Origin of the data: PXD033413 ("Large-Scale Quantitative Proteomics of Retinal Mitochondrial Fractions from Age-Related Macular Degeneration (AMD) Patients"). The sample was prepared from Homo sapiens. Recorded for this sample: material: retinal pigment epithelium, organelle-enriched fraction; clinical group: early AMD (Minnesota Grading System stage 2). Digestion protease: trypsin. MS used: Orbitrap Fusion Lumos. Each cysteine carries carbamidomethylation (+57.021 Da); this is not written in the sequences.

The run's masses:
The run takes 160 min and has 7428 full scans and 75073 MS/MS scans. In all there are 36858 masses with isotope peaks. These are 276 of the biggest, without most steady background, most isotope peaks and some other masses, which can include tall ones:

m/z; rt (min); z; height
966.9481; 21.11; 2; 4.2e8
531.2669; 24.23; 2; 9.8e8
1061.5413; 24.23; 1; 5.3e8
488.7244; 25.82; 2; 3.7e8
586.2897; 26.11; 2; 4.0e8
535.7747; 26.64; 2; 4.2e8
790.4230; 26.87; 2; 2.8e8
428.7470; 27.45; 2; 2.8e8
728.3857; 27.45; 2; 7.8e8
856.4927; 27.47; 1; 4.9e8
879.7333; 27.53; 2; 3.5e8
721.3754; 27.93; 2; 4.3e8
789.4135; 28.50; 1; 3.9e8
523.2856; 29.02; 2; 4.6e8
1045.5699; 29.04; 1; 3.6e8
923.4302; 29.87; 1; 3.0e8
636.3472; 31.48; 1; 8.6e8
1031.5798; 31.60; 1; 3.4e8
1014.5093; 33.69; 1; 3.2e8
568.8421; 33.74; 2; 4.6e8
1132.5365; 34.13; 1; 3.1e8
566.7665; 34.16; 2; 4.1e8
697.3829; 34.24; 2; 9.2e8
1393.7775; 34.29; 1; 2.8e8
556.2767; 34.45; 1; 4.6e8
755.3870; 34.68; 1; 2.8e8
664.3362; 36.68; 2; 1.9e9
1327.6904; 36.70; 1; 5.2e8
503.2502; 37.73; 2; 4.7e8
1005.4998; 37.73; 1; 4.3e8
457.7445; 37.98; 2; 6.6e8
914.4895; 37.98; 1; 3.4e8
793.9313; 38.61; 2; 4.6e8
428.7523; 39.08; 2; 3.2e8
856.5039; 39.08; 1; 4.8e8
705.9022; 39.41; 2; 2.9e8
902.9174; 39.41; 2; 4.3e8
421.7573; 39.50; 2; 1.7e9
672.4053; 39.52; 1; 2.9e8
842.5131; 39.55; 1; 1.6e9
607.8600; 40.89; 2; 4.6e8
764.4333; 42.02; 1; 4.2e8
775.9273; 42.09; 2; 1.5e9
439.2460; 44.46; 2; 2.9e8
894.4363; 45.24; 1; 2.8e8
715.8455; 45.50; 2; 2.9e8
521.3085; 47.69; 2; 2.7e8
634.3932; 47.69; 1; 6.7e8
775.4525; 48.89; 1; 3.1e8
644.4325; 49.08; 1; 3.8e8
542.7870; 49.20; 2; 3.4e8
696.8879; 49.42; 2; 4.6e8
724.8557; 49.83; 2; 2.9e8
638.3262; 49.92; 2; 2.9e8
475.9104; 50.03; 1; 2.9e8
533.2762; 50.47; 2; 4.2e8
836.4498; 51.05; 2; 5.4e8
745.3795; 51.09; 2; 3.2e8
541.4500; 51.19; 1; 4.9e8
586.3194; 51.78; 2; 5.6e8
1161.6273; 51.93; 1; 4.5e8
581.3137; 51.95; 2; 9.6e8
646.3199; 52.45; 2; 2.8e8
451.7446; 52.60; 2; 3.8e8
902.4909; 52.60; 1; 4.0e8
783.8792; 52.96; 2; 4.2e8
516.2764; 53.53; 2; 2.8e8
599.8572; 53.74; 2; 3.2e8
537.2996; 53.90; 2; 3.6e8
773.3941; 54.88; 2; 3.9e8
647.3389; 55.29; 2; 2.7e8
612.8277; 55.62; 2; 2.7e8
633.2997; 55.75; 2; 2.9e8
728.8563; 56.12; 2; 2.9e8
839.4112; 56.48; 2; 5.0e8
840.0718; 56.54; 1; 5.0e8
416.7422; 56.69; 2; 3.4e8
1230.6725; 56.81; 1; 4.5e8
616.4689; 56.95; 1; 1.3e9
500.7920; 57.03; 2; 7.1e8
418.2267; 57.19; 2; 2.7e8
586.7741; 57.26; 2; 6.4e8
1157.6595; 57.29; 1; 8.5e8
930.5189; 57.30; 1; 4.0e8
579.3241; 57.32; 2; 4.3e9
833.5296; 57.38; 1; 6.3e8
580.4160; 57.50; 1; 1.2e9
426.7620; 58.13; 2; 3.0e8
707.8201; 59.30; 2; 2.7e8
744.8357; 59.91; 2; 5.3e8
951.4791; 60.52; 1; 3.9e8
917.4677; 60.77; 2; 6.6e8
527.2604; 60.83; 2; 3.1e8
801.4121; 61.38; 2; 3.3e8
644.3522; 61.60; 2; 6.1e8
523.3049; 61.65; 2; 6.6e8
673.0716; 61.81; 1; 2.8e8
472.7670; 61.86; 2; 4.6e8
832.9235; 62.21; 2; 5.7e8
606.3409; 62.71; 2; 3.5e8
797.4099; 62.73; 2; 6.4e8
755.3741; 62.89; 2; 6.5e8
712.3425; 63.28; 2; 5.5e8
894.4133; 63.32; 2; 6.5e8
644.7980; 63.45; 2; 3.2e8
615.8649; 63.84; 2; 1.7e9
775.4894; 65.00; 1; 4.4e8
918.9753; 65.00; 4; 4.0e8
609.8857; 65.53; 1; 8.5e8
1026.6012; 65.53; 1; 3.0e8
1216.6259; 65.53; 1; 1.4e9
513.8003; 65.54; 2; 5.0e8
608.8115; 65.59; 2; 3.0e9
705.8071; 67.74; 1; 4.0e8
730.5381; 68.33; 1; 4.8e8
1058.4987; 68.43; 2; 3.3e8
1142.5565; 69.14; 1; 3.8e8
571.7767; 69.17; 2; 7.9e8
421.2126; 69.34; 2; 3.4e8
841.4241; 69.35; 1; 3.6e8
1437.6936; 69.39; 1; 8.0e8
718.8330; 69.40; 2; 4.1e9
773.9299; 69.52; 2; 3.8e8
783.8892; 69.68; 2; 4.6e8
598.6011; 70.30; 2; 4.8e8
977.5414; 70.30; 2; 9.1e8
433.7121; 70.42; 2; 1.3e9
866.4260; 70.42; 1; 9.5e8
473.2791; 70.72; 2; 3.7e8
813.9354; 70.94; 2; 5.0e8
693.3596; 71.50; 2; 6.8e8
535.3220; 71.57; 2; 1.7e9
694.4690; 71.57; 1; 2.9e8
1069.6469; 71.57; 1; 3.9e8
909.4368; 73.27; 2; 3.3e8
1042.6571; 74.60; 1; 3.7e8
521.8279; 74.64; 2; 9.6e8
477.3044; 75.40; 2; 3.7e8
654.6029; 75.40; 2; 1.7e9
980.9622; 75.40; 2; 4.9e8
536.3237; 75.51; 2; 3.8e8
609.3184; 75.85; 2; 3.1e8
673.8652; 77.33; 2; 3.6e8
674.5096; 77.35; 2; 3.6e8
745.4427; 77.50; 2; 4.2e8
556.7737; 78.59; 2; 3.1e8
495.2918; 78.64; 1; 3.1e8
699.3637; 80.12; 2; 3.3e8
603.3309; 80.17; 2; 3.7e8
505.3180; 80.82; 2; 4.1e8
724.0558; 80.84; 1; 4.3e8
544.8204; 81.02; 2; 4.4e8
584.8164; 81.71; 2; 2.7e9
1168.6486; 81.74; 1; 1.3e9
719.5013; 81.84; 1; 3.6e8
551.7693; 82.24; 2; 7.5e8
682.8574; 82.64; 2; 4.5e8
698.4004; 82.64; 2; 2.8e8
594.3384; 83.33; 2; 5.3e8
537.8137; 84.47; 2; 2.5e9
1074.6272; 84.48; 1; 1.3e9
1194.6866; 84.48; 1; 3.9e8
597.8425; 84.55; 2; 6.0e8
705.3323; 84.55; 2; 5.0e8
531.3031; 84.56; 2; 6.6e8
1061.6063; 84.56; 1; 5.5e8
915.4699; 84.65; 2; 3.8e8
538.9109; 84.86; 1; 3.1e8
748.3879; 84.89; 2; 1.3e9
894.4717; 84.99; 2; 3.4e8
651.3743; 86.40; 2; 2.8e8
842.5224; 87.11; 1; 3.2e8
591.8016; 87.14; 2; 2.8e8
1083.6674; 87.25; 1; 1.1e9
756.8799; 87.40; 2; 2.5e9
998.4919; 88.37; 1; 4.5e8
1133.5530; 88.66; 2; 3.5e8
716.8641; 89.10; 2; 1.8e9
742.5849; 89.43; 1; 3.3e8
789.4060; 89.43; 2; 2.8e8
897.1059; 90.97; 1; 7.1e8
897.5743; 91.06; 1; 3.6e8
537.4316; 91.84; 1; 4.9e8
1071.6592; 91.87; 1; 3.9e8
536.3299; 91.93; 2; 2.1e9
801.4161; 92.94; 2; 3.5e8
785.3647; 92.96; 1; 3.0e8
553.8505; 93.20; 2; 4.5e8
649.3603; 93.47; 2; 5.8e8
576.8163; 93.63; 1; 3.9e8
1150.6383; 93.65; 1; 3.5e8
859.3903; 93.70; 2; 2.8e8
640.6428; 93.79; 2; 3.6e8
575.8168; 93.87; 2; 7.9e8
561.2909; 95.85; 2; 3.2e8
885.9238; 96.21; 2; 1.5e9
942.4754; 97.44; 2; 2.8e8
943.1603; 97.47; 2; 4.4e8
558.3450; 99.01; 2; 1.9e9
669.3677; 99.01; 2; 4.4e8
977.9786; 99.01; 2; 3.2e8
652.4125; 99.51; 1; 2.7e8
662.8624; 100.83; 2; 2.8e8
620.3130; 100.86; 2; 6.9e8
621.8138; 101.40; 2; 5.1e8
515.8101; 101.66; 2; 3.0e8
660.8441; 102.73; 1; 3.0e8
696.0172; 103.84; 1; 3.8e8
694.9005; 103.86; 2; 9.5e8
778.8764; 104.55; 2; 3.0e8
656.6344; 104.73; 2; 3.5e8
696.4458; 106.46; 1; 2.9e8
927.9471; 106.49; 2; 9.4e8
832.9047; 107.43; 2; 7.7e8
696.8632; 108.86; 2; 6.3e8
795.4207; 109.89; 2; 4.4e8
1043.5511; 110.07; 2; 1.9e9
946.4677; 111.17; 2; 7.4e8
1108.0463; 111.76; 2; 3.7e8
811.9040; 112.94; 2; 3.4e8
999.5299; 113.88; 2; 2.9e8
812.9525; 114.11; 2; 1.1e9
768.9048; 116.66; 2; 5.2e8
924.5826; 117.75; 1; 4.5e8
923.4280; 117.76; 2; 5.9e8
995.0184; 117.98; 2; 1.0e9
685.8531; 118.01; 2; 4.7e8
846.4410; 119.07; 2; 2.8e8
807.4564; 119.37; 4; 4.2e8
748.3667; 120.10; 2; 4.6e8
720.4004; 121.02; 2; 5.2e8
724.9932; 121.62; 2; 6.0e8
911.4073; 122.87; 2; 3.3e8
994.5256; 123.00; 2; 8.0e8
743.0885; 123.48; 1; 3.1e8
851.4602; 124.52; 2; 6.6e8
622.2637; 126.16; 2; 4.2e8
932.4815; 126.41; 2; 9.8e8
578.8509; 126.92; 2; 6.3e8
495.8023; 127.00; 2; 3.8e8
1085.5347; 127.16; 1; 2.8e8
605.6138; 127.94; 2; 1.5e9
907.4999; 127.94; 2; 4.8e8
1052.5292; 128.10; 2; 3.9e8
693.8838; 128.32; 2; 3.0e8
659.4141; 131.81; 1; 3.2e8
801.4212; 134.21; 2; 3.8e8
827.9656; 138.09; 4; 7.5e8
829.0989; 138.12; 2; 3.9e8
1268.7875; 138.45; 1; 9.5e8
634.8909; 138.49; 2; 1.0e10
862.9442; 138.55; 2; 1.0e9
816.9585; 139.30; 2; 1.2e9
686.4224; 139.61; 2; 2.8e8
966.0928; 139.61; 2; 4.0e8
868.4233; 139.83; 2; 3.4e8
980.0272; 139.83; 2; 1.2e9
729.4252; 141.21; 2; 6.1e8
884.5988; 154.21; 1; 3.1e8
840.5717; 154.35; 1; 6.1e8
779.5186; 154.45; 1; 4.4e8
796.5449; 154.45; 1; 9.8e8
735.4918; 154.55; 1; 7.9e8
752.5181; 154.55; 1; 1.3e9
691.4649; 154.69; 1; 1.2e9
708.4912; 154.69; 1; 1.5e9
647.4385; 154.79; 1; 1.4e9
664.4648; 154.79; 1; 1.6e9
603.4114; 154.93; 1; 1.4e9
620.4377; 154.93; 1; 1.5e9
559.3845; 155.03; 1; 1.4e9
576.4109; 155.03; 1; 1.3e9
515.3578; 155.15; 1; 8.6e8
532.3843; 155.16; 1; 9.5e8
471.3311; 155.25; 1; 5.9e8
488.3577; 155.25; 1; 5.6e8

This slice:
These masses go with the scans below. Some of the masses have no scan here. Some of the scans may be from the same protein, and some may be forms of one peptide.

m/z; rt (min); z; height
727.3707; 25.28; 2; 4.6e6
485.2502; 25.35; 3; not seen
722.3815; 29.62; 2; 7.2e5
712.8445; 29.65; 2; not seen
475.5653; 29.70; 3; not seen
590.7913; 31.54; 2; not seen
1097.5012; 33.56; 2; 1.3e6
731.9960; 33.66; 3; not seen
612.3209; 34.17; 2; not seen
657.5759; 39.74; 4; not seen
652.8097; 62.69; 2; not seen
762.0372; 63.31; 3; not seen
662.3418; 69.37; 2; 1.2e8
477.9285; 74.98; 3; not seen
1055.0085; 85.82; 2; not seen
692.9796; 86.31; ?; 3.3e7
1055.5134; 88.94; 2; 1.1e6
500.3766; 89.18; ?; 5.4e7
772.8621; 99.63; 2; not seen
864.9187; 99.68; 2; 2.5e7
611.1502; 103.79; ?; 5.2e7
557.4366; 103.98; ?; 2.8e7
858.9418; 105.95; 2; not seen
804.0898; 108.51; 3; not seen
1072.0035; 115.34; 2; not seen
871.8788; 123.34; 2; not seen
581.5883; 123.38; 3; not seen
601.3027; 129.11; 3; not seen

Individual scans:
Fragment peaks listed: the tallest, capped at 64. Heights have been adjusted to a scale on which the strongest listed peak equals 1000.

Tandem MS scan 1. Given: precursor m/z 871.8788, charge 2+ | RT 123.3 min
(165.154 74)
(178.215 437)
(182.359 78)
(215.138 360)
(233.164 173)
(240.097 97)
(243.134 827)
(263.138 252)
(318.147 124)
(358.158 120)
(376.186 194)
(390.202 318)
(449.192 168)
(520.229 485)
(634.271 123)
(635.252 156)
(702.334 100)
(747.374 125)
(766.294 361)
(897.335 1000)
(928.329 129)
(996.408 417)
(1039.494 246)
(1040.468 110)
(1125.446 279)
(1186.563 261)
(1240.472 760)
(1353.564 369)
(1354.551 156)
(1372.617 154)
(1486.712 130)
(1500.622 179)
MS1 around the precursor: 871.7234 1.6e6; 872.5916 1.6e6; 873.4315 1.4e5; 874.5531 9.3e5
Sequences that fit:
- IEFLDEVMMDACNR | secure, 99%
Protein: Probable D-lactate dehydrogenase, mitochondrial (LDHD, Q86WU2)
Interpreted peaks:
897.335: y7
243.134: b2
1240.472: y10
520.229: y4
996.408: y8
1353.564: y11
766.294: y6
215.138: a2
390.202: b3
1125.446: y9
376.186: internal-FLD
1500.622: y12
449.192: y3
635.252: y5
358.158: internal-LDE

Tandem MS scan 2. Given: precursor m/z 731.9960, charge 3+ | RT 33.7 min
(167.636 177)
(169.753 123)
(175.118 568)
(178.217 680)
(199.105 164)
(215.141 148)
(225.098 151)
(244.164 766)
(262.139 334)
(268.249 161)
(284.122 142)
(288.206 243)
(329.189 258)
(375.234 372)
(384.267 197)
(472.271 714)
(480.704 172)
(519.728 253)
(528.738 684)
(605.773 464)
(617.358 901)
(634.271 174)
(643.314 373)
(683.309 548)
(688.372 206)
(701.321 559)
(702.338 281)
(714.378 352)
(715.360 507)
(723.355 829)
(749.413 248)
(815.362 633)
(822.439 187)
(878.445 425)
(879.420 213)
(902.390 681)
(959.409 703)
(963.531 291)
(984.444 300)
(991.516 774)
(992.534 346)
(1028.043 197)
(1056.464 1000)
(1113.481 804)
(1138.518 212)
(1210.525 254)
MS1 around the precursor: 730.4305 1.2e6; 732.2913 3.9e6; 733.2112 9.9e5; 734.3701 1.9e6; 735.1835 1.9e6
Sequences that fit:
- LEHSSFPEGPGPGSGDEANGPR | probable, 90%
Protein: Spectrin beta chain, non-erythrocytic 2 (SPTBN2, O15020)
Interpreted peaks:
1056.464: y11
1113.481: y12
959.409: y10
528.738: y11 2+
902.390: y9
815.362: y8
175.118: y1
701.321: b6
683.309: b6-H2O
605.773: y13 2+
643.314: y6
984.444: b9
329.189: y3
1210.525: y13
519.728: y11-H2O 2+
1138.518: b11
634.271: y14 2+
225.098: internal-HS
215.141: a2
284.122: internal-PEG

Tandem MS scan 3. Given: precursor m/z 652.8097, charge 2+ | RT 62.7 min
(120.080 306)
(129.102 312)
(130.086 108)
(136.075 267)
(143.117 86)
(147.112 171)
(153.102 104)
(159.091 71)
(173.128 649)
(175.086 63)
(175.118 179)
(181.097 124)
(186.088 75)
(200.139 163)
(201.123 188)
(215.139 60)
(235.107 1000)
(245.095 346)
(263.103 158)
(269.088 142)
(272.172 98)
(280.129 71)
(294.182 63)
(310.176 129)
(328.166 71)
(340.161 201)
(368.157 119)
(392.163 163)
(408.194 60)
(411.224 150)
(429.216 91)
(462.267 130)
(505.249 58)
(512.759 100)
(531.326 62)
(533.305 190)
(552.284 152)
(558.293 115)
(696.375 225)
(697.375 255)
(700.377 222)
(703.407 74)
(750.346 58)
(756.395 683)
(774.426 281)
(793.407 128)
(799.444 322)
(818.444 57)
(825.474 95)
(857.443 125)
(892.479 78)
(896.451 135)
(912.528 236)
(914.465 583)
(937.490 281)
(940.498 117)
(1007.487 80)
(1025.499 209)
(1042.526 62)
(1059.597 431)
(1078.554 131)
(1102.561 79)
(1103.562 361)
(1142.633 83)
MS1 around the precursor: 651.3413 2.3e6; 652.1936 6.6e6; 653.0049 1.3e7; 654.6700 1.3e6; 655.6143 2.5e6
Sequences that fit:
- DFQGTPTFTYK | secure, 99%
Protein: Syntaxin-binding protein 2 (STXBP2, Q15833)
Interpreted peaks:
235.107: a2
756.395: y6
914.465: y8
245.095: b2-H2O
129.102: y1-H2O
120.080: imm(F)
136.075: imm(Y)
1025.499: y9-NH3
147.112: y1
263.103: b2
411.224: y3
896.451: y8-H2O
310.176: y2
857.443: y7
558.293: y4
130.086: y1-NH3
512.759: y9-H2O 2+
1042.526: y9
Probably co-isolated: PM[Oxidation]FIVNTNVPR, 2+, precursor 652.34. Ions: y1 175.118, y2 272.172, b3 392.163, b4 505.249, y6 700.377, y7 799.444, y8 912.528, y9 1059.597

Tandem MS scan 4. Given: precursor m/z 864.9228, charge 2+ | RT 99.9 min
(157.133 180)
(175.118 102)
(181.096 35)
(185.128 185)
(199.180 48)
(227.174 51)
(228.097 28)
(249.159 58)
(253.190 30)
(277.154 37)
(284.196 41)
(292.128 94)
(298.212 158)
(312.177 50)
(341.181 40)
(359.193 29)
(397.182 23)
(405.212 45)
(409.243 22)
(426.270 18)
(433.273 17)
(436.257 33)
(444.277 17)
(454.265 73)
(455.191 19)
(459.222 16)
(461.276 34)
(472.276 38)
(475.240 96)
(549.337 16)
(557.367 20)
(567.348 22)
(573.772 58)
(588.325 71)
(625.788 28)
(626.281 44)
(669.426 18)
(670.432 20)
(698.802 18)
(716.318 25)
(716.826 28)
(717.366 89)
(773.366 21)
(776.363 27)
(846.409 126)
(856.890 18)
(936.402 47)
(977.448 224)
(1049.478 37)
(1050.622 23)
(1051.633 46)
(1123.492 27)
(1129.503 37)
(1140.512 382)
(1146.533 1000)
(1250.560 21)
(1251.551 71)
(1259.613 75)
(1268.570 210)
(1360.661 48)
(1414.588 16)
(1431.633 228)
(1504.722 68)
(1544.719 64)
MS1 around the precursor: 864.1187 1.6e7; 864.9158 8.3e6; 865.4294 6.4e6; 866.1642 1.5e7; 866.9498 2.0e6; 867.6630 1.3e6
Sequences that fit:
- AIIYQYMEEIYHR | secure, 99%
Protein: Squalene synthase (FDFT1, P37268)
Interpreted peaks:
1140.512: y8
1431.633: y10
977.448: y7
1268.570: y9
185.128: b2
157.133: a2
298.212: b3
846.409: y6
175.118: y1
475.240: y3
292.128: internal-YQ
717.366: y5
588.325: y4
1251.551: y9-NH3
1544.719: y11
249.159: internal-IY-CO
227.174: internal-II
312.177: y2
199.180: internal-II-CO
405.212: internal-IYQ
626.281: y9-NH3 2+
277.154: internal-IY
461.276: b4
716.826: y10 2+ isotope
625.788: y9-H2O 2+
716.318: y10 2+
1250.560: y9-H2O
455.191: internal-YQY

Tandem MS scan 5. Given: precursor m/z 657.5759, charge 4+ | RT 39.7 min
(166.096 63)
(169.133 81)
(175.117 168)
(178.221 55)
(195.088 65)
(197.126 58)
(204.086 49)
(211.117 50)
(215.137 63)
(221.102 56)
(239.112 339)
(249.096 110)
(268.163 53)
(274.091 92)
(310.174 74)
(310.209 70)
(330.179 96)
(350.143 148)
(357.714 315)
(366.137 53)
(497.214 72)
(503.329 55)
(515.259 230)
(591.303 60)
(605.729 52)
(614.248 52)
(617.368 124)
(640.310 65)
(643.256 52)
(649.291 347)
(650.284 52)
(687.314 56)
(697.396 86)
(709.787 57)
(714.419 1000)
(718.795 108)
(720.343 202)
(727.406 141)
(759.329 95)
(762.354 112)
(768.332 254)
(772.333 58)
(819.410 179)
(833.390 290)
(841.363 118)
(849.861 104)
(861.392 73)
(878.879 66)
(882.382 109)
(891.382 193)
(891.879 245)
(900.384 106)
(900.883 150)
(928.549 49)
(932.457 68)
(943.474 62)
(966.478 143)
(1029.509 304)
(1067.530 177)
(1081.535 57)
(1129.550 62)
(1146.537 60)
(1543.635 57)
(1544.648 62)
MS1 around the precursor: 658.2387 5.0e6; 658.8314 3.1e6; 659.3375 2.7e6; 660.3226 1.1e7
Sequences that fit:
- HTPEGQEAADRDEVYTIPNSLKR isolated at M+1 | secure, 99%
Protein: Microfibrillar-associated protein 3-like (MFAP3L, O75121)
Interpreted peaks:
714.419: y6
239.112: b2
357.714: y6 2+
768.332: b14 2+
891.879: b16-NH3 2+
891.382: b16-H2O 2+
175.117: y1
900.883: b16 2+ isotope
617.368: y5
718.795: b13 2+
900.384: b16 2+
849.861: b15 2+
759.329: b14-H2O 2+
697.396: y6-NH3
215.137: internal-TI
197.126: internal-TI-H2O
1081.535: y19 2+
709.787: b13-H2O 2+
221.102: b2-H2O
503.329: y4
650.284: b6
211.117: a2
928.549: y8

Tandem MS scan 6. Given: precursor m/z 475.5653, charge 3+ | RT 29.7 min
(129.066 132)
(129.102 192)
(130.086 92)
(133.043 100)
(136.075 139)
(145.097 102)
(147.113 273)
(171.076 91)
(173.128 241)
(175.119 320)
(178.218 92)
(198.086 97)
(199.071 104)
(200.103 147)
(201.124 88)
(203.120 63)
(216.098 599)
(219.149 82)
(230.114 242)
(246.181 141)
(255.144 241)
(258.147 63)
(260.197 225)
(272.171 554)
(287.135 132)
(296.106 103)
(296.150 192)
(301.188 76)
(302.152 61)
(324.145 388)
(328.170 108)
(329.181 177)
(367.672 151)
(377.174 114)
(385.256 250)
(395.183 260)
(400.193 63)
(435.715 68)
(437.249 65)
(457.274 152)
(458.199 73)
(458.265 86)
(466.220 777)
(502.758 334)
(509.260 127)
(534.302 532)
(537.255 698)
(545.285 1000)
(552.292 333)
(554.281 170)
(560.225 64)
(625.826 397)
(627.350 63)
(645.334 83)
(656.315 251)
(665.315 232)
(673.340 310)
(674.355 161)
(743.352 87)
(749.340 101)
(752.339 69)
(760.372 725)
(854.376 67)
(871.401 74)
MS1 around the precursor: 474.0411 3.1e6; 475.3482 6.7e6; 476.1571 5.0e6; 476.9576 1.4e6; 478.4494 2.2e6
Sequences that fit:
- HWAAAQSQCLPR | secure, 99%
Protein: GDH/6PGL endoplasmic bifunctional protein (H6PD, O95479)
Interpreted peaks:
545.285: y4
466.220: b4
760.372: y6
537.255: b5
216.098: internal-QS
272.171: y2
324.145: b2
175.119: y1
673.340: y5
395.183: b3
656.315: y5-NH3
385.256: y3
255.144: y2-NH3
665.315: b6
296.150: a2
367.672: b7-H2O 2+
200.103: internal-AQ
287.135: internal-AQS
509.260: a5
377.174: b3-H2O
133.043: imm(C(cam))
198.086: internal-QS-H2O
743.352: y6-NH3
871.401: y7-NH3
752.339: b7
435.715: y7-H2O 2+

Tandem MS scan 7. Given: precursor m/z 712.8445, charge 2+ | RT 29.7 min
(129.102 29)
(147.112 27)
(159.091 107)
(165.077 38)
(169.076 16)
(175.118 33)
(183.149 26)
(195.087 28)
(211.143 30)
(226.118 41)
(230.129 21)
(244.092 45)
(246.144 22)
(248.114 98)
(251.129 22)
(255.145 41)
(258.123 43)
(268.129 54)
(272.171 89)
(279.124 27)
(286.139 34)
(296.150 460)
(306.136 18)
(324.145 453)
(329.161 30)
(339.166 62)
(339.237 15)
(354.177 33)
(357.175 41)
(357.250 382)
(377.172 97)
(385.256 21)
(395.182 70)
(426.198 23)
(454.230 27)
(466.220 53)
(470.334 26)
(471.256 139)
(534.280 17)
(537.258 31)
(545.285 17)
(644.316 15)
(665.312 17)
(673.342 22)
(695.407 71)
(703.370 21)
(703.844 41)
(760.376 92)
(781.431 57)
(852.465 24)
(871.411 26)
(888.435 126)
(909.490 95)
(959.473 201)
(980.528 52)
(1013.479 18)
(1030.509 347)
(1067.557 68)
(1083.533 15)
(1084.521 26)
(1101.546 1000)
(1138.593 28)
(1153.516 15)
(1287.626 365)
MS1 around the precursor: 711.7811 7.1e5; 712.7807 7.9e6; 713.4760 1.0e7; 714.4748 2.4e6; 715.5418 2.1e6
Same neutral mass as scan 6, in a different charge state and at about the same time. The peaks in common include that scan's b5, b6, y1, y2, y3, y4, y5 and y6.
Sequences that fit:
- HWAAAQSQCLPR | secure, 99%
Protein: GDH/6PGL endoplasmic bifunctional protein (H6PD, O95479)
Interpreted peaks:
1101.546: y10
296.150: a2
324.145: b2
1287.626: y11
1030.509: y9
959.473: y8
888.435: y7
159.091: imm(W)
377.172: b3-H2O
760.376: y6
272.171: y2
395.182: b3
466.220: b4
258.123: internal-WA
703.844: parent-H2O 2+
255.145: y2-NH3
175.118: y1
537.258: b5
329.161: internal-WAA
211.143: internal-LP
1084.521: y10-NH3
871.411: y7-NH3
183.149: internal-LP-CO
673.342: y5
230.129: internal-WA-CO
385.256: y3
306.136: b2-H2O
1013.479: y9-NH3
545.285: y4
665.312: b6
644.316: y11 2+
1153.516: b10
1083.533: y10-H2O

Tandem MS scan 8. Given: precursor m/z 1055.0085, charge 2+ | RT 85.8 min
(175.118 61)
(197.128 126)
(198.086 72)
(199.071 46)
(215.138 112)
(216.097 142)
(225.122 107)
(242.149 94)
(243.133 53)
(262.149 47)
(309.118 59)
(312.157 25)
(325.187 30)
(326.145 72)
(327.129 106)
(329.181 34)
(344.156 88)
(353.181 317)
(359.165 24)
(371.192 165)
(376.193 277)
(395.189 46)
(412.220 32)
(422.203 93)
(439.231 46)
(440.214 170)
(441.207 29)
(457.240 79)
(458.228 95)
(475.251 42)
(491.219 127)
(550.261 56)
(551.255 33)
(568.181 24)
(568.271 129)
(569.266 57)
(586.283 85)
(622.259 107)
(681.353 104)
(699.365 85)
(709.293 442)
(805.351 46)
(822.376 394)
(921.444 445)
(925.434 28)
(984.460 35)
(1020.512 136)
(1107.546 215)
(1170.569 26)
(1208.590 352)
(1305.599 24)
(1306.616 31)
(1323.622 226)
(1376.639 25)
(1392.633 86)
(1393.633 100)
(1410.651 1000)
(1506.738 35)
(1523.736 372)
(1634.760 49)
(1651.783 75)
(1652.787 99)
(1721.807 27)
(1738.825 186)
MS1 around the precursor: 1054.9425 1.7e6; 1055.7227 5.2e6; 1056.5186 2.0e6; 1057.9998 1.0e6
Sequences that fit:
- ELQSQISDTSVVLSMDNSR | secure, 99%
Protein: Keratin, type II cytoskeletal 8 (KRT8, P05787) (or a close relative)
Interpreted peaks:
1410.651: y13
921.444: y8
709.293: y6
822.376: y7
1523.736: y14
1208.590: y11
353.181: b3-H2O
376.193: y3
1323.622: y12
1107.546: y10
1738.825: y16
440.214: b4-H2O
371.192: b3
216.097: internal-QS
1020.512: y9
568.271: b5-H2O
491.219: y4
215.138: a2
622.259: y5
225.122: b2-H2O
681.353: b6-H2O
1393.633: y13-NH3
1652.787: y15 isotope
458.228: b4
242.149: internal-LQ
344.156: internal-QSQ
1392.633: y13-H2O
586.283: b5
699.365: b6
457.240: internal-LQSQ
1651.783: y15
198.086: internal-QS-H2O
326.145: internal-QSQ-H2O
175.118: y1
243.133: b2
1634.760: y15-NH3
262.149: y2
805.351: y7-NH3
984.460: b9-H2O
329.181: internal-LQS
925.434: y17-NH3 2+
1721.807: y16-NH3
1170.569: b11-H2O
359.165: y3-NH3
1305.599: y12-H2O

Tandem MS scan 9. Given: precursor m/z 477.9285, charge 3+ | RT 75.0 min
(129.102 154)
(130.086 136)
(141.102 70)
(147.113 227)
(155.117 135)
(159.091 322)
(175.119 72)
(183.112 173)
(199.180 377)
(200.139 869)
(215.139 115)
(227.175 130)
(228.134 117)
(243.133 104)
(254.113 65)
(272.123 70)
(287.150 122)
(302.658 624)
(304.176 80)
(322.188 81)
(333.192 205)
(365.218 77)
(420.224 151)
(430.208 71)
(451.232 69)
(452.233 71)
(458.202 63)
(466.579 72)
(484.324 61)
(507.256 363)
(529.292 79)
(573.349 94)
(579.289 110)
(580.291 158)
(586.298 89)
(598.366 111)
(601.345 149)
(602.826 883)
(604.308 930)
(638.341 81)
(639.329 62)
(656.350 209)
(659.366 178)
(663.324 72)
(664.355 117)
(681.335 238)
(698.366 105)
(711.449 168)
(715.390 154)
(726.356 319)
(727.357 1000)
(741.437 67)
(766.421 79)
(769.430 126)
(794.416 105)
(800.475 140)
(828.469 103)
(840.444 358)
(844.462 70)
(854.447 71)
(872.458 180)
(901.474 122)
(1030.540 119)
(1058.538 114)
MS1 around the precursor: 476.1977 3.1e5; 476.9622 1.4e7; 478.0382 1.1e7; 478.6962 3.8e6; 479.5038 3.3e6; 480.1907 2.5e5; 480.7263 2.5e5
Sequences that fit:
- NLFRPSLPSSWK | secure, 99%
Protein: GDH/6PGL endoplasmic bifunctional protein (H6PD, O95479)
Interpreted peaks:
604.308: y5
602.826: y10 2+
200.139: a2
302.658: y5 2+
507.256: y4
159.091: imm(W)
147.113: y1
333.192: y2
659.366: y11 2+
715.390: b6
129.102: y1-H2O
420.224: y3
800.475: a7
130.086: y1-NH3
901.474: y8
228.134: b2
698.366: b6-NH3
828.469: b7
586.298: y5-H2O
304.176: internal-FR
529.292: y9 2+
272.123: internal-PSS
254.113: internal-PSS-H2O
458.202: internal-PSSW

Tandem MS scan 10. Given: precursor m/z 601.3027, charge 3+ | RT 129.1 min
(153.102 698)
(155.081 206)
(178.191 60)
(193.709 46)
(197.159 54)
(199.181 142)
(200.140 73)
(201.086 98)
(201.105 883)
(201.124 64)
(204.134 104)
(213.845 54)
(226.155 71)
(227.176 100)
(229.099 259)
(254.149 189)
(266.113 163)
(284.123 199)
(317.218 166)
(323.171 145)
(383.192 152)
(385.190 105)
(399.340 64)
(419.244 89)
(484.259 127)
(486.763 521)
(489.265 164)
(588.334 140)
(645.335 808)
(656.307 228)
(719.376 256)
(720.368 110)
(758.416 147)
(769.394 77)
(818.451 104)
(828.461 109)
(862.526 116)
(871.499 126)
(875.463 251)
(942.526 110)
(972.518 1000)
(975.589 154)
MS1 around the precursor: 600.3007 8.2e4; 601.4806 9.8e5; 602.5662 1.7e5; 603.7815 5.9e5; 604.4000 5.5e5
Sequences that fit:
- [Acetyl]-ASTVEGGDTALLPEFPR | probable, 90%
Protein: Peroxisomal acyl-coenzyme A oxidase 3 (ACOX3, O15254)
Interpreted peaks:
645.335: y5
284.123: b3-H2O
383.192: b4-H2O
758.416: y6
323.171: y5 2+
871.499: y7
942.526: y8
201.086: b2
419.244: y3

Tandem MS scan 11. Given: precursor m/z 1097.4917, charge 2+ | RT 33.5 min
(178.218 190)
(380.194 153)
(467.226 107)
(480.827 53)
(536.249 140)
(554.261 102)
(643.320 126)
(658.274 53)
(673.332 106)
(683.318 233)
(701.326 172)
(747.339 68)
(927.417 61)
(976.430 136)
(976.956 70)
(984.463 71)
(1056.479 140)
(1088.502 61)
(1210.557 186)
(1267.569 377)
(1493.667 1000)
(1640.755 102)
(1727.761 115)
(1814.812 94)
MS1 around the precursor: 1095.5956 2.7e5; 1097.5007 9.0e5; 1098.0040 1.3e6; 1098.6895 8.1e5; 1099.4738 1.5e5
Same neutral mass as scan 2, in a different charge state and at about the same time. Shared peaks include scan 2's b6, y6 and y11.
Sequences that fit:
- LEHSSFPEGPGPGSGDEANGPR | probable, 90%
Protein: Spectrin beta chain, non-erythrocytic 2 (SPTBN2, O15020)
Interpreted peaks:
1493.667: y16
1267.569: y14
683.318: b6-H2O
1210.557: y13
701.326: b6
380.194: b3
536.249: b5-H2O
1056.479: y11
976.430: y20 2+
643.320: y6
1727.761: y18
467.226: b4
673.332: a6
1640.755: y17
554.261: b5
1814.812: y19
747.339: y16 2+
927.417: b8
1088.502: parent-H2O 2+

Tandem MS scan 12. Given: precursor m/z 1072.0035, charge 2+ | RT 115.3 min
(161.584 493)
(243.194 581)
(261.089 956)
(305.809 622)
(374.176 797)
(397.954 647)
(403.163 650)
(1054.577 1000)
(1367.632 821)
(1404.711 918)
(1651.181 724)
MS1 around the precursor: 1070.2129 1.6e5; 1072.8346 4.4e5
Sequences that fit:
- MEIFGCFALTELSHGSNTK isolated at M+1 | uncertain, 60%
Protein: Peroxisomal acyl-coenzyme A oxidase 3 (ACOX3, O15254), if the peptide is right
Interpreted peaks:
261.089: b2
1404.711: y13
374.176: b3

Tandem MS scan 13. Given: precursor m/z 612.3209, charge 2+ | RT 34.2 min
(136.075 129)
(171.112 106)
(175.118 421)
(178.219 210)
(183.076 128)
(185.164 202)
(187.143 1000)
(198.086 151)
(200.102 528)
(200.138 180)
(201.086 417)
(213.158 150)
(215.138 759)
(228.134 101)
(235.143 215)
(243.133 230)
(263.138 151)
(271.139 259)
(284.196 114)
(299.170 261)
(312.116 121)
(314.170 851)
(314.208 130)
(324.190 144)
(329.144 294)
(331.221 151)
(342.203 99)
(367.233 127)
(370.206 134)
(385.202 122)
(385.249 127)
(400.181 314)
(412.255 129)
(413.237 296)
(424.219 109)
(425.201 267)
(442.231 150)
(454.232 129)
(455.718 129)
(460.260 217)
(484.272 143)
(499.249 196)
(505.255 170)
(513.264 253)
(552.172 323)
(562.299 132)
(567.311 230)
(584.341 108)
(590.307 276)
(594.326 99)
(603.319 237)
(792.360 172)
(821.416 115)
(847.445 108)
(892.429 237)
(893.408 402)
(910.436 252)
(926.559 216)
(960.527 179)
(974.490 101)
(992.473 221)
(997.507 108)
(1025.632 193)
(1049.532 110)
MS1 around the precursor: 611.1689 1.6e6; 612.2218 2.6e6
Sequences that fit:
- TLVTFSDERR | secure, 98%
Protein: Insulin receptor (INSR, P06213)
Interpreted peaks:
187.143: a2
215.138: b2
175.118: y1
893.408: b8
910.436: y7
603.319: parent-H2O 2+
892.429: y7-H2O
992.473: y8-NH3
460.260: y3
792.360: y6-NH3
505.255: y8 2+
331.221: y2
314.208: b3
455.718: y7 2+
1049.532: b9

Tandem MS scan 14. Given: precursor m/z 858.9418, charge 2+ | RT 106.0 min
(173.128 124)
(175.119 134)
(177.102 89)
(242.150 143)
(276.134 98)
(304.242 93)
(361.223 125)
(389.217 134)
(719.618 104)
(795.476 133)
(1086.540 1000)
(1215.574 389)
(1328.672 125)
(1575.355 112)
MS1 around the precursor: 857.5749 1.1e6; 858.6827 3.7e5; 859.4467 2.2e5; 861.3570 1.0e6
Sequences that fit:
- LAGFIEPGETIEDAVR | probable, 90%
Protein: NAD-capped RNA hydrolase NUDT12 (NUDT12, Q9BQG2)
Interpreted peaks:
1086.540: y10
1215.574: y11
242.150: b3
175.119: y1
389.217: b4
361.223: a4
1328.672: y12
276.134: internal-AGF

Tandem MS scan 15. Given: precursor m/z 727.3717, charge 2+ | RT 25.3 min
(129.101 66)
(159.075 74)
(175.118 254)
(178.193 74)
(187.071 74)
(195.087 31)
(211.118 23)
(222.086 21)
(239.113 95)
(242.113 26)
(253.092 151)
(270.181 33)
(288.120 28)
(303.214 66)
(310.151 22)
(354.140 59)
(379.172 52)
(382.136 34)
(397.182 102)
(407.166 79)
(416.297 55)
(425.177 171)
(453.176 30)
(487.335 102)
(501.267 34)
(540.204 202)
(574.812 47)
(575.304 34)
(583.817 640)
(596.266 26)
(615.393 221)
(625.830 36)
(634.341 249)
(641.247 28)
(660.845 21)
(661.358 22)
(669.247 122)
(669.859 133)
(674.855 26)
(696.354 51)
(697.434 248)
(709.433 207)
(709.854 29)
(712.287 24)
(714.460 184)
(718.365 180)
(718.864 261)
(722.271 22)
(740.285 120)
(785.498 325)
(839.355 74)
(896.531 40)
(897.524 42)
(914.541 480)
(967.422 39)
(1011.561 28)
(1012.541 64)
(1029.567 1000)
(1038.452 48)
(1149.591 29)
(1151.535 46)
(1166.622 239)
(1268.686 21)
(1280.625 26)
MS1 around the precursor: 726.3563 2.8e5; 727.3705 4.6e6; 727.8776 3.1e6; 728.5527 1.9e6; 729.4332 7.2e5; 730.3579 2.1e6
Sequences that fit:
- DATHDEAVQALKR | secure, 99%
Protein: Beta-1-syntrophin (SNTB1, Q13884)
Interpreted peaks:
1029.567: y9
583.817: y10 2+
914.541: y8
785.498: y7
718.864: parent-NH3 2+
175.118: y1
634.341: y11 2+
697.434: y6-NH3
1166.622: y10
615.393: y5
540.204: b5
714.460: y6
718.365: parent-H2O 2+
425.177: b4
253.092: internal-HD
669.859: y12 2+
669.247: b6
740.285: b7
397.182: a4
487.335: y4
239.113: internal-TH
407.166: b4-H2O
839.355: b8
159.075: a2
187.071: b2
303.214: y2
1012.541: y9-NH3
354.140: internal-THD
416.297: y3
1038.452: b10
574.812: y10-H2O 2+
1151.535: b11
896.531: y8-H2O
625.830: y11-NH3 2+
575.304: y10-NH3 2+
382.136: internal-HDE
453.176: internal-HDEA
1149.591: y10-NH3
641.247: a6
288.120: b3
1011.561: y9-H2O
712.287: a7
211.118: internal-TH-CO
722.271: b7-H2O
310.151: internal-ATH

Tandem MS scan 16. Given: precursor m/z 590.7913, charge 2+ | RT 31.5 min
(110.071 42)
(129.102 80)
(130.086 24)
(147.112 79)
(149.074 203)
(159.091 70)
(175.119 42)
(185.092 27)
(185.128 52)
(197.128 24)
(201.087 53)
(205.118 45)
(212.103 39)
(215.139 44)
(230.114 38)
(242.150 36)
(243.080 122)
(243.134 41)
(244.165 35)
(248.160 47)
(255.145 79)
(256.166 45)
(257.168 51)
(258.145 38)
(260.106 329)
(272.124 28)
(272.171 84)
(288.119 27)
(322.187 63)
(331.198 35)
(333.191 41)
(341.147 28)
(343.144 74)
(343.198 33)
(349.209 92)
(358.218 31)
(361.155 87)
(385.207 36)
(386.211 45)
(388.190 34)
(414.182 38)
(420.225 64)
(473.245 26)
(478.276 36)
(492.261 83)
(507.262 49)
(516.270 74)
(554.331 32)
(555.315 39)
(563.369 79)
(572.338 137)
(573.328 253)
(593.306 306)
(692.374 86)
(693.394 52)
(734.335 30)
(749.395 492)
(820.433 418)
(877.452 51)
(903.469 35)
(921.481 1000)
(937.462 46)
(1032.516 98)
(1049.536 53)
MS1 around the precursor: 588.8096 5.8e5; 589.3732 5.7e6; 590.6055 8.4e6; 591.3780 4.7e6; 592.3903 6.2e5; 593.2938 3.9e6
Sequences that fit:
- MQTAGVTGYPR | secure, 99%
Protein: Mitochondrial coenzyme A transporter SLC25A42 (SLC25A42, Q86VD7)
Interpreted peaks:
921.481: y9
749.395: y7
820.433: y8
260.106: b2
593.306: y5
243.080: b2-NH3
1032.516: y10-NH3
361.155: b3
692.374: y6
272.171: y2
492.261: y4
255.145: y2-NH3
343.144: b3-H2O
516.270: y10-H2O 2+
1049.536: y10
175.119: y1
212.103: internal-QT-H2O
230.114: internal-QT
258.145: internal-GVT
414.182: b4-H2O
903.469: y9-H2O

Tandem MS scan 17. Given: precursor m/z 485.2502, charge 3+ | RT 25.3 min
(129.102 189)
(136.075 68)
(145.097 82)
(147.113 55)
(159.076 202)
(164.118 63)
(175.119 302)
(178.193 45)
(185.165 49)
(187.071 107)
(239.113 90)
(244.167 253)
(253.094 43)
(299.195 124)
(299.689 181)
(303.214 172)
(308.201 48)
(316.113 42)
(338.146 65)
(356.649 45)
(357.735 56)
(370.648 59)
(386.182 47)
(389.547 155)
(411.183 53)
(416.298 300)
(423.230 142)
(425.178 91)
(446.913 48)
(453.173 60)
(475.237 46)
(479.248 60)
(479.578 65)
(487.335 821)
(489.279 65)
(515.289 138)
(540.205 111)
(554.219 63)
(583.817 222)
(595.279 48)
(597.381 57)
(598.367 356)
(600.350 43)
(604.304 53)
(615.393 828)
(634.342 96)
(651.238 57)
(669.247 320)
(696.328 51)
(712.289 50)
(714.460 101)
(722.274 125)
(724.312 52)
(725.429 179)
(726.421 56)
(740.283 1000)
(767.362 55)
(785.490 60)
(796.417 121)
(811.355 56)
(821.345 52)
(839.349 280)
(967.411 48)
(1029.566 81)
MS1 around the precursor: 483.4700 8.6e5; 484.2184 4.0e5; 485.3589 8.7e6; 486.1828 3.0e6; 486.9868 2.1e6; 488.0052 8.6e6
Same neutral mass as scan 15, at another charge and at about the same time. Shared peaks include that scan's y2, y3, y4, y5, y6, y9, y10 2+ and y11 2+.
Sequences that fit:
- DATHDEAVQALKR | secure, 99%
Protein: Beta-1-syntrophin (SNTB1, Q13884)
Interpreted peaks:
740.283: b7
615.393: y5
487.335: y4
598.367: y5-NH3
669.247: b6
175.119: y1
416.298: y3
839.349: b8
583.817: y10 2+
159.076: a2
299.689: y5-NH3 2+
303.214: y2
389.547: y10 3+
423.230: y11 3+
515.289: y9 2+
722.274: b7-H2O
540.205: b5
187.071: b2
714.460: y6
634.342: y11 2+
425.178: b4
239.113: internal-TH
1029.566: y9
479.578: parent-NH3 3+
453.173: internal-HDEA
479.248: parent-H2O 3+
370.648: b7 2+
651.238: b6-H2O
811.355: a8
357.735: y6 2+
821.345: b8-H2O
712.289: a7
967.411: b9
308.201: y5 2+
253.094: internal-HD
316.113: internal-DEA

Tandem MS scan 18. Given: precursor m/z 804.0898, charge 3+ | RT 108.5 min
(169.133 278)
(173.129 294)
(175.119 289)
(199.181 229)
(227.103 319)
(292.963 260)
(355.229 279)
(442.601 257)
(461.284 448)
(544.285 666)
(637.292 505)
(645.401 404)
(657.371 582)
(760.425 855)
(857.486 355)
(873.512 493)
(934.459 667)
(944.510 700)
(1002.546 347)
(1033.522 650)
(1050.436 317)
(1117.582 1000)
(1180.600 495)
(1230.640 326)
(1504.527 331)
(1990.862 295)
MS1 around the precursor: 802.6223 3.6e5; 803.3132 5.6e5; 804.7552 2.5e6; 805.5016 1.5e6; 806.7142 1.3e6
Sequences that fit:
- VAEEHAPSIVFIDEIDAIGTKR | secure, 99%
Protein: 26S proteasome regulatory subunit 4 (PSMC1, P62191)
Interpreted peaks:
1117.582: y10
760.425: y7
934.459: b9
1033.522: b10
637.292: b6
1180.600: b11
873.512: y8
461.284: y4
645.401: y6
1002.546: y9
175.119: y1

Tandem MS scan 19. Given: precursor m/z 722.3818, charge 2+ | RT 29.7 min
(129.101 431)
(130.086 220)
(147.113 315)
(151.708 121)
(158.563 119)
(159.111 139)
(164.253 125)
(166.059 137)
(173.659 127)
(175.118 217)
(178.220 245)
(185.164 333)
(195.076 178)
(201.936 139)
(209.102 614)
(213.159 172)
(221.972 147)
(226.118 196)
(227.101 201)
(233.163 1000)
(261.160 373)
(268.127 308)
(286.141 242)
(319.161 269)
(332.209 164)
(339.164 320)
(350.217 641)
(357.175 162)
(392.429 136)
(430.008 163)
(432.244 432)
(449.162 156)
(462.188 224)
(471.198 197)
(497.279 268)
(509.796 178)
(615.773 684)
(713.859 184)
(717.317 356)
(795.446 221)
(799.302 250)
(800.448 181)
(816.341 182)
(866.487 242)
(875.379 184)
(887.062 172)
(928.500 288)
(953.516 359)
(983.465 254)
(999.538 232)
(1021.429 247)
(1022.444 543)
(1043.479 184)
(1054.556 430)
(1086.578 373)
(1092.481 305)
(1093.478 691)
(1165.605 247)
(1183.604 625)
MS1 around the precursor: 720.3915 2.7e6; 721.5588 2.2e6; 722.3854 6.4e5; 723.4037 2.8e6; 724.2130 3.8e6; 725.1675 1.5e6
Sequences that fit:
- FIETSAAVQHNVK | secure, 99%
Protein: GTP-binding protein GEM (GEM, P55040)
Interpreted peaks:
233.163: a2
1183.604: y11
129.101: y1-H2O
1054.556: y10
261.160: b2
953.516: y9
147.113: y1
497.279: y4
1165.605: y11-H2O
866.487: y8
795.446: y7
130.086: y1-NH3

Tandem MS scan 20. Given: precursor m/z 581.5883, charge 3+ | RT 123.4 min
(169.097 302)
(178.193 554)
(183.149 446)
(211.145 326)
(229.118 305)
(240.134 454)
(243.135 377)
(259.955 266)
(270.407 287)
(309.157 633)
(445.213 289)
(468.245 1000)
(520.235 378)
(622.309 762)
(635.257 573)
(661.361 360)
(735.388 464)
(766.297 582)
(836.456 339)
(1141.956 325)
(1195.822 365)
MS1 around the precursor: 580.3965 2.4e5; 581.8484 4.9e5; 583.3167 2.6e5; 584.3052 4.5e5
The same neutral mass as scan 1, in a different charge state and at about the same time. Recurring here: that scan's b2, y4, y5 and y6.
Sequences that fit:
- IEFLDEVMMDACNR | probable, 90%
Protein: Probable D-lactate dehydrogenase, mitochondrial (LDHD, Q86WU2)
Interpreted peaks:
766.297: y6
635.257: y5
520.235: y4
243.135: b2

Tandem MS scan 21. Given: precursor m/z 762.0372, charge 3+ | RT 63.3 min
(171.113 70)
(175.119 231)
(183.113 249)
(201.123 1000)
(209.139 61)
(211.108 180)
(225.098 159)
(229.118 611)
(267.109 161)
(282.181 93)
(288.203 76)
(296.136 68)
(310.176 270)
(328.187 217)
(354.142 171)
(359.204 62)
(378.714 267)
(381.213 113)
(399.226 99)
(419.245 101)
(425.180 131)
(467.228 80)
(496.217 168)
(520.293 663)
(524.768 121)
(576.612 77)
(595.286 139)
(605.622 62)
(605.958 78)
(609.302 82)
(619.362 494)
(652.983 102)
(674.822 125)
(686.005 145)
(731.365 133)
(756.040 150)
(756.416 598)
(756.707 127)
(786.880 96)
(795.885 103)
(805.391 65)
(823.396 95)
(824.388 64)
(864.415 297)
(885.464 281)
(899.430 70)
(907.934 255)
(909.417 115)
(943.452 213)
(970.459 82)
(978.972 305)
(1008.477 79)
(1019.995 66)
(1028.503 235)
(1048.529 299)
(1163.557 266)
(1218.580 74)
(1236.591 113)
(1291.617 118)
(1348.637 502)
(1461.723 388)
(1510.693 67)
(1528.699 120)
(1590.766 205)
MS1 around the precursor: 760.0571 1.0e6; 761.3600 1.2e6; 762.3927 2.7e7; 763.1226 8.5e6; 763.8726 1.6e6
Sequences that fit:
- EVVAASHELGQDYEHVTMLR | secure, 99%
Protein: Spectrin beta chain, non-erythrocytic 2 (SPTBN2, O15020)
Interpreted peaks:
201.123: a2
520.293: y4
229.118: b2
756.416: y6
1348.637: y11
619.362: y5
1461.723: y12
978.972: y17 2+
1048.529: y8
864.415: y14 2+
885.464: y7
310.176: b3-H2O
378.714: y6 2+
1163.557: y9
907.934: y15 2+
1028.503: y18 2+
175.119: y1
328.187: b3
943.452: y16 2+
1590.766: y13
211.108: b2-H2O
354.142: internal-SHE
267.109: internal-HE
225.098: internal-SH
756.040: parent-H2O 3+
686.005: y18 3+
731.365: y12 2+
425.180: internal-ASHE
674.822: y11 2+
524.768: y8 2+
1528.699: b14
1291.617: y10
1236.591: b12
381.213: b4-H2O
795.885: y13 2+
652.983: y17 3+
419.245: y3
399.226: b4
786.880: y13-H2O 2+
823.396: b8
970.459: y17-NH3 2+
467.228: internal-SHEL
288.203: y2
1218.580: b12-H2O
171.113: internal-VA
296.136: internal-ASH
1510.693: b14-H2O
1019.995: y18-NH3 2+
805.391: b8-H2O

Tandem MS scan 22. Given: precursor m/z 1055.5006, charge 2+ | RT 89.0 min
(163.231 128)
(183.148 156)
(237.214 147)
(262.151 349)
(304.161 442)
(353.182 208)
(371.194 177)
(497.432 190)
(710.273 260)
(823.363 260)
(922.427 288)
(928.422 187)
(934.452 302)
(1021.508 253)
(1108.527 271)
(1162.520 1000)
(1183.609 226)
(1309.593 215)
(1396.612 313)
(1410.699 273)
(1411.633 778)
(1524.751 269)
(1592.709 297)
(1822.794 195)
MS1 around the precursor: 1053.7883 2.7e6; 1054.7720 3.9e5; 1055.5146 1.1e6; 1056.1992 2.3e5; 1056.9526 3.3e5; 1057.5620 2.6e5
Against scan 8, this peptide measures about 0.98 Da heavier. The peaks in common include that scan's b3 and y2. Moved by the same mass: that scan's y6 to 710.273, y7 to 823.363, y8 to 922.427, y9 to 1021.508, y10 to 1108.527.
Sequences that fit:
- ELQSQISDTSVVLSMDN[Deamidated]SR | secure, 98%
Protein: Keratin, type II cytoskeletal 8 (KRT8, P05787) (or a close relative)
Interpreted peaks:
1411.633: y13
262.151: y2
934.452: y17 2+
922.427: y8
1108.527: y10
1524.751: y14
710.273: y6
823.363: y7
1021.508: y9
353.182: b3-H2O
371.194: b3

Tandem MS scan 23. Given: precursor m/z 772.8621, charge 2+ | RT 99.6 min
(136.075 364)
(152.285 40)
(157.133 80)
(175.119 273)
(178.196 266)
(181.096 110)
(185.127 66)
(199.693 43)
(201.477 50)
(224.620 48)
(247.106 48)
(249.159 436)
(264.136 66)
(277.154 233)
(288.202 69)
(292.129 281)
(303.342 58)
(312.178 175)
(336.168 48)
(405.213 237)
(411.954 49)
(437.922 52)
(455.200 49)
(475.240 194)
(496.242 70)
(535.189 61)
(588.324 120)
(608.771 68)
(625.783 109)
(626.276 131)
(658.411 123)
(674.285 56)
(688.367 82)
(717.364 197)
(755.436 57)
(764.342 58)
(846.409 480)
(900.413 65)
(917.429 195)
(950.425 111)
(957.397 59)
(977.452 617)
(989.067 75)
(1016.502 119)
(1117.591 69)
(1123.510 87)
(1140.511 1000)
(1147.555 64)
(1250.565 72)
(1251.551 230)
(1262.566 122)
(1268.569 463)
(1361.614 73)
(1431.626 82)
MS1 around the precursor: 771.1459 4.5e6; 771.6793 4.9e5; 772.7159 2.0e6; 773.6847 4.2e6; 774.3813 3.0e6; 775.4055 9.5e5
Against scan 4, this peptide measures about 184.12 Da lighter. Recurring here: scan 4's y3, y4, y5, y6, y7, y8, y9 and y10. Shifted by that mass: scan 4's b4 to 277.154 (b2 here).
Sequences that fit:
- IYQYMEEIYHR | secure, 99%
Protein: Squalene synthase (FDFT1, P37268)
Interpreted peaks:
1140.511: y8
977.452: y7
846.409: y6
1268.569: y9
249.159: a2
136.075: imm(Y)
292.129: internal-YQ
175.119: y1
405.213: b3
277.154: b2
1251.551: y9-NH3
717.364: y5
475.240: y3
312.178: y2
626.276: y9-NH3 2+
588.324: y4
625.783: y9-H2O 2+
1431.626: y10
1250.565: y9-H2O
264.136: internal-YQ-CO
957.397: b7
764.342: parent-NH3 2+

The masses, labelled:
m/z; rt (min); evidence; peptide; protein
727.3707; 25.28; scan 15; DATHDEAVQALKR; SNTB1
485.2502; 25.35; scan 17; DATHDEAVQALKR; SNTB1
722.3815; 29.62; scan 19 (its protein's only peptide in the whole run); FIETSAAVQHNVK; GEM (rests on one peptide)
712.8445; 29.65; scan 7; HWAAAQSQCLPR; H6PD
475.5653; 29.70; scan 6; HWAAAQSQCLPR; H6PD
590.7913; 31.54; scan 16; MQTAGVTGYPR; SLC25A42
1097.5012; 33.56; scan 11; LEHSSFPEGPGPGSGDEANGPR; SPTBN2
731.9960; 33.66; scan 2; LEHSSFPEGPGPGSGDEANGPR; SPTBN2
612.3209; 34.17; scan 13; TLVTFSDERR; INSR
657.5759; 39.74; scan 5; HTPEGQEAADRDEVYTIPNSLKR isolated at M+1; MFAP3L
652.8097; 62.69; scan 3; DFQGTPTFTYK; STXBP2
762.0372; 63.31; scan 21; EVVAASHELGQDYEHVTMLR; SPTBN2
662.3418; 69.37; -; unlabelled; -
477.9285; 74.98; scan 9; NLFRPSLPSSWK; H6PD
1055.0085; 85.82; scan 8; ELQSQISDTSVVLSMDNSR; KRT8 (or a close relative)
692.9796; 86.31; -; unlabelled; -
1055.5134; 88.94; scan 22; ELQSQISDTSVVLSMDN[Deamidated]SR; KRT8 (or a close relative)
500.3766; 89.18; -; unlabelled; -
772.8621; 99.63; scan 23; IYQYMEEIYHR; FDFT1
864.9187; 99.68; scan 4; AIIYQYMEEIYHR; FDFT1
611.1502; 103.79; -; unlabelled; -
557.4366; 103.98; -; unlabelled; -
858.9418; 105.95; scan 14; LAGFIEPGETIEDAVR; NUDT12
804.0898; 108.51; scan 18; VAEEHAPSIVFIDEIDAIGTKR; PSMC1
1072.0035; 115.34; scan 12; MEIFGCFALTELSHGSNTK isolated at M+1 (uncertain); ACOX3, if the peptide is right
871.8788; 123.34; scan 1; IEFLDEVMMDACNR; LDHD
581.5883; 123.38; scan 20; IEFLDEVMMDACNR; LDHD
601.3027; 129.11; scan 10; [Acetyl]-ASTVEGGDTALLPEFPR; ACOX3

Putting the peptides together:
- Scans 2, 11 and 21: 2 peptides of Spectrin beta chain, non-erythrocytic 2 (SPTBN2, O15020). These scans cover residues 1714-1733 and 2158-2179 of its 2390 residues.
- Scans 4 and 23: 2 peptides of Squalene synthase (FDFT1, P37268). These scans cover residues 336-348 of its 417 residues.
- Scans 6, 7 and 9: 2 peptides of GDH/6PGL endoplasmic bifunctional protein (H6PD, O95479). These scans cover residues 385-396 and 417-428 of its 791 residues.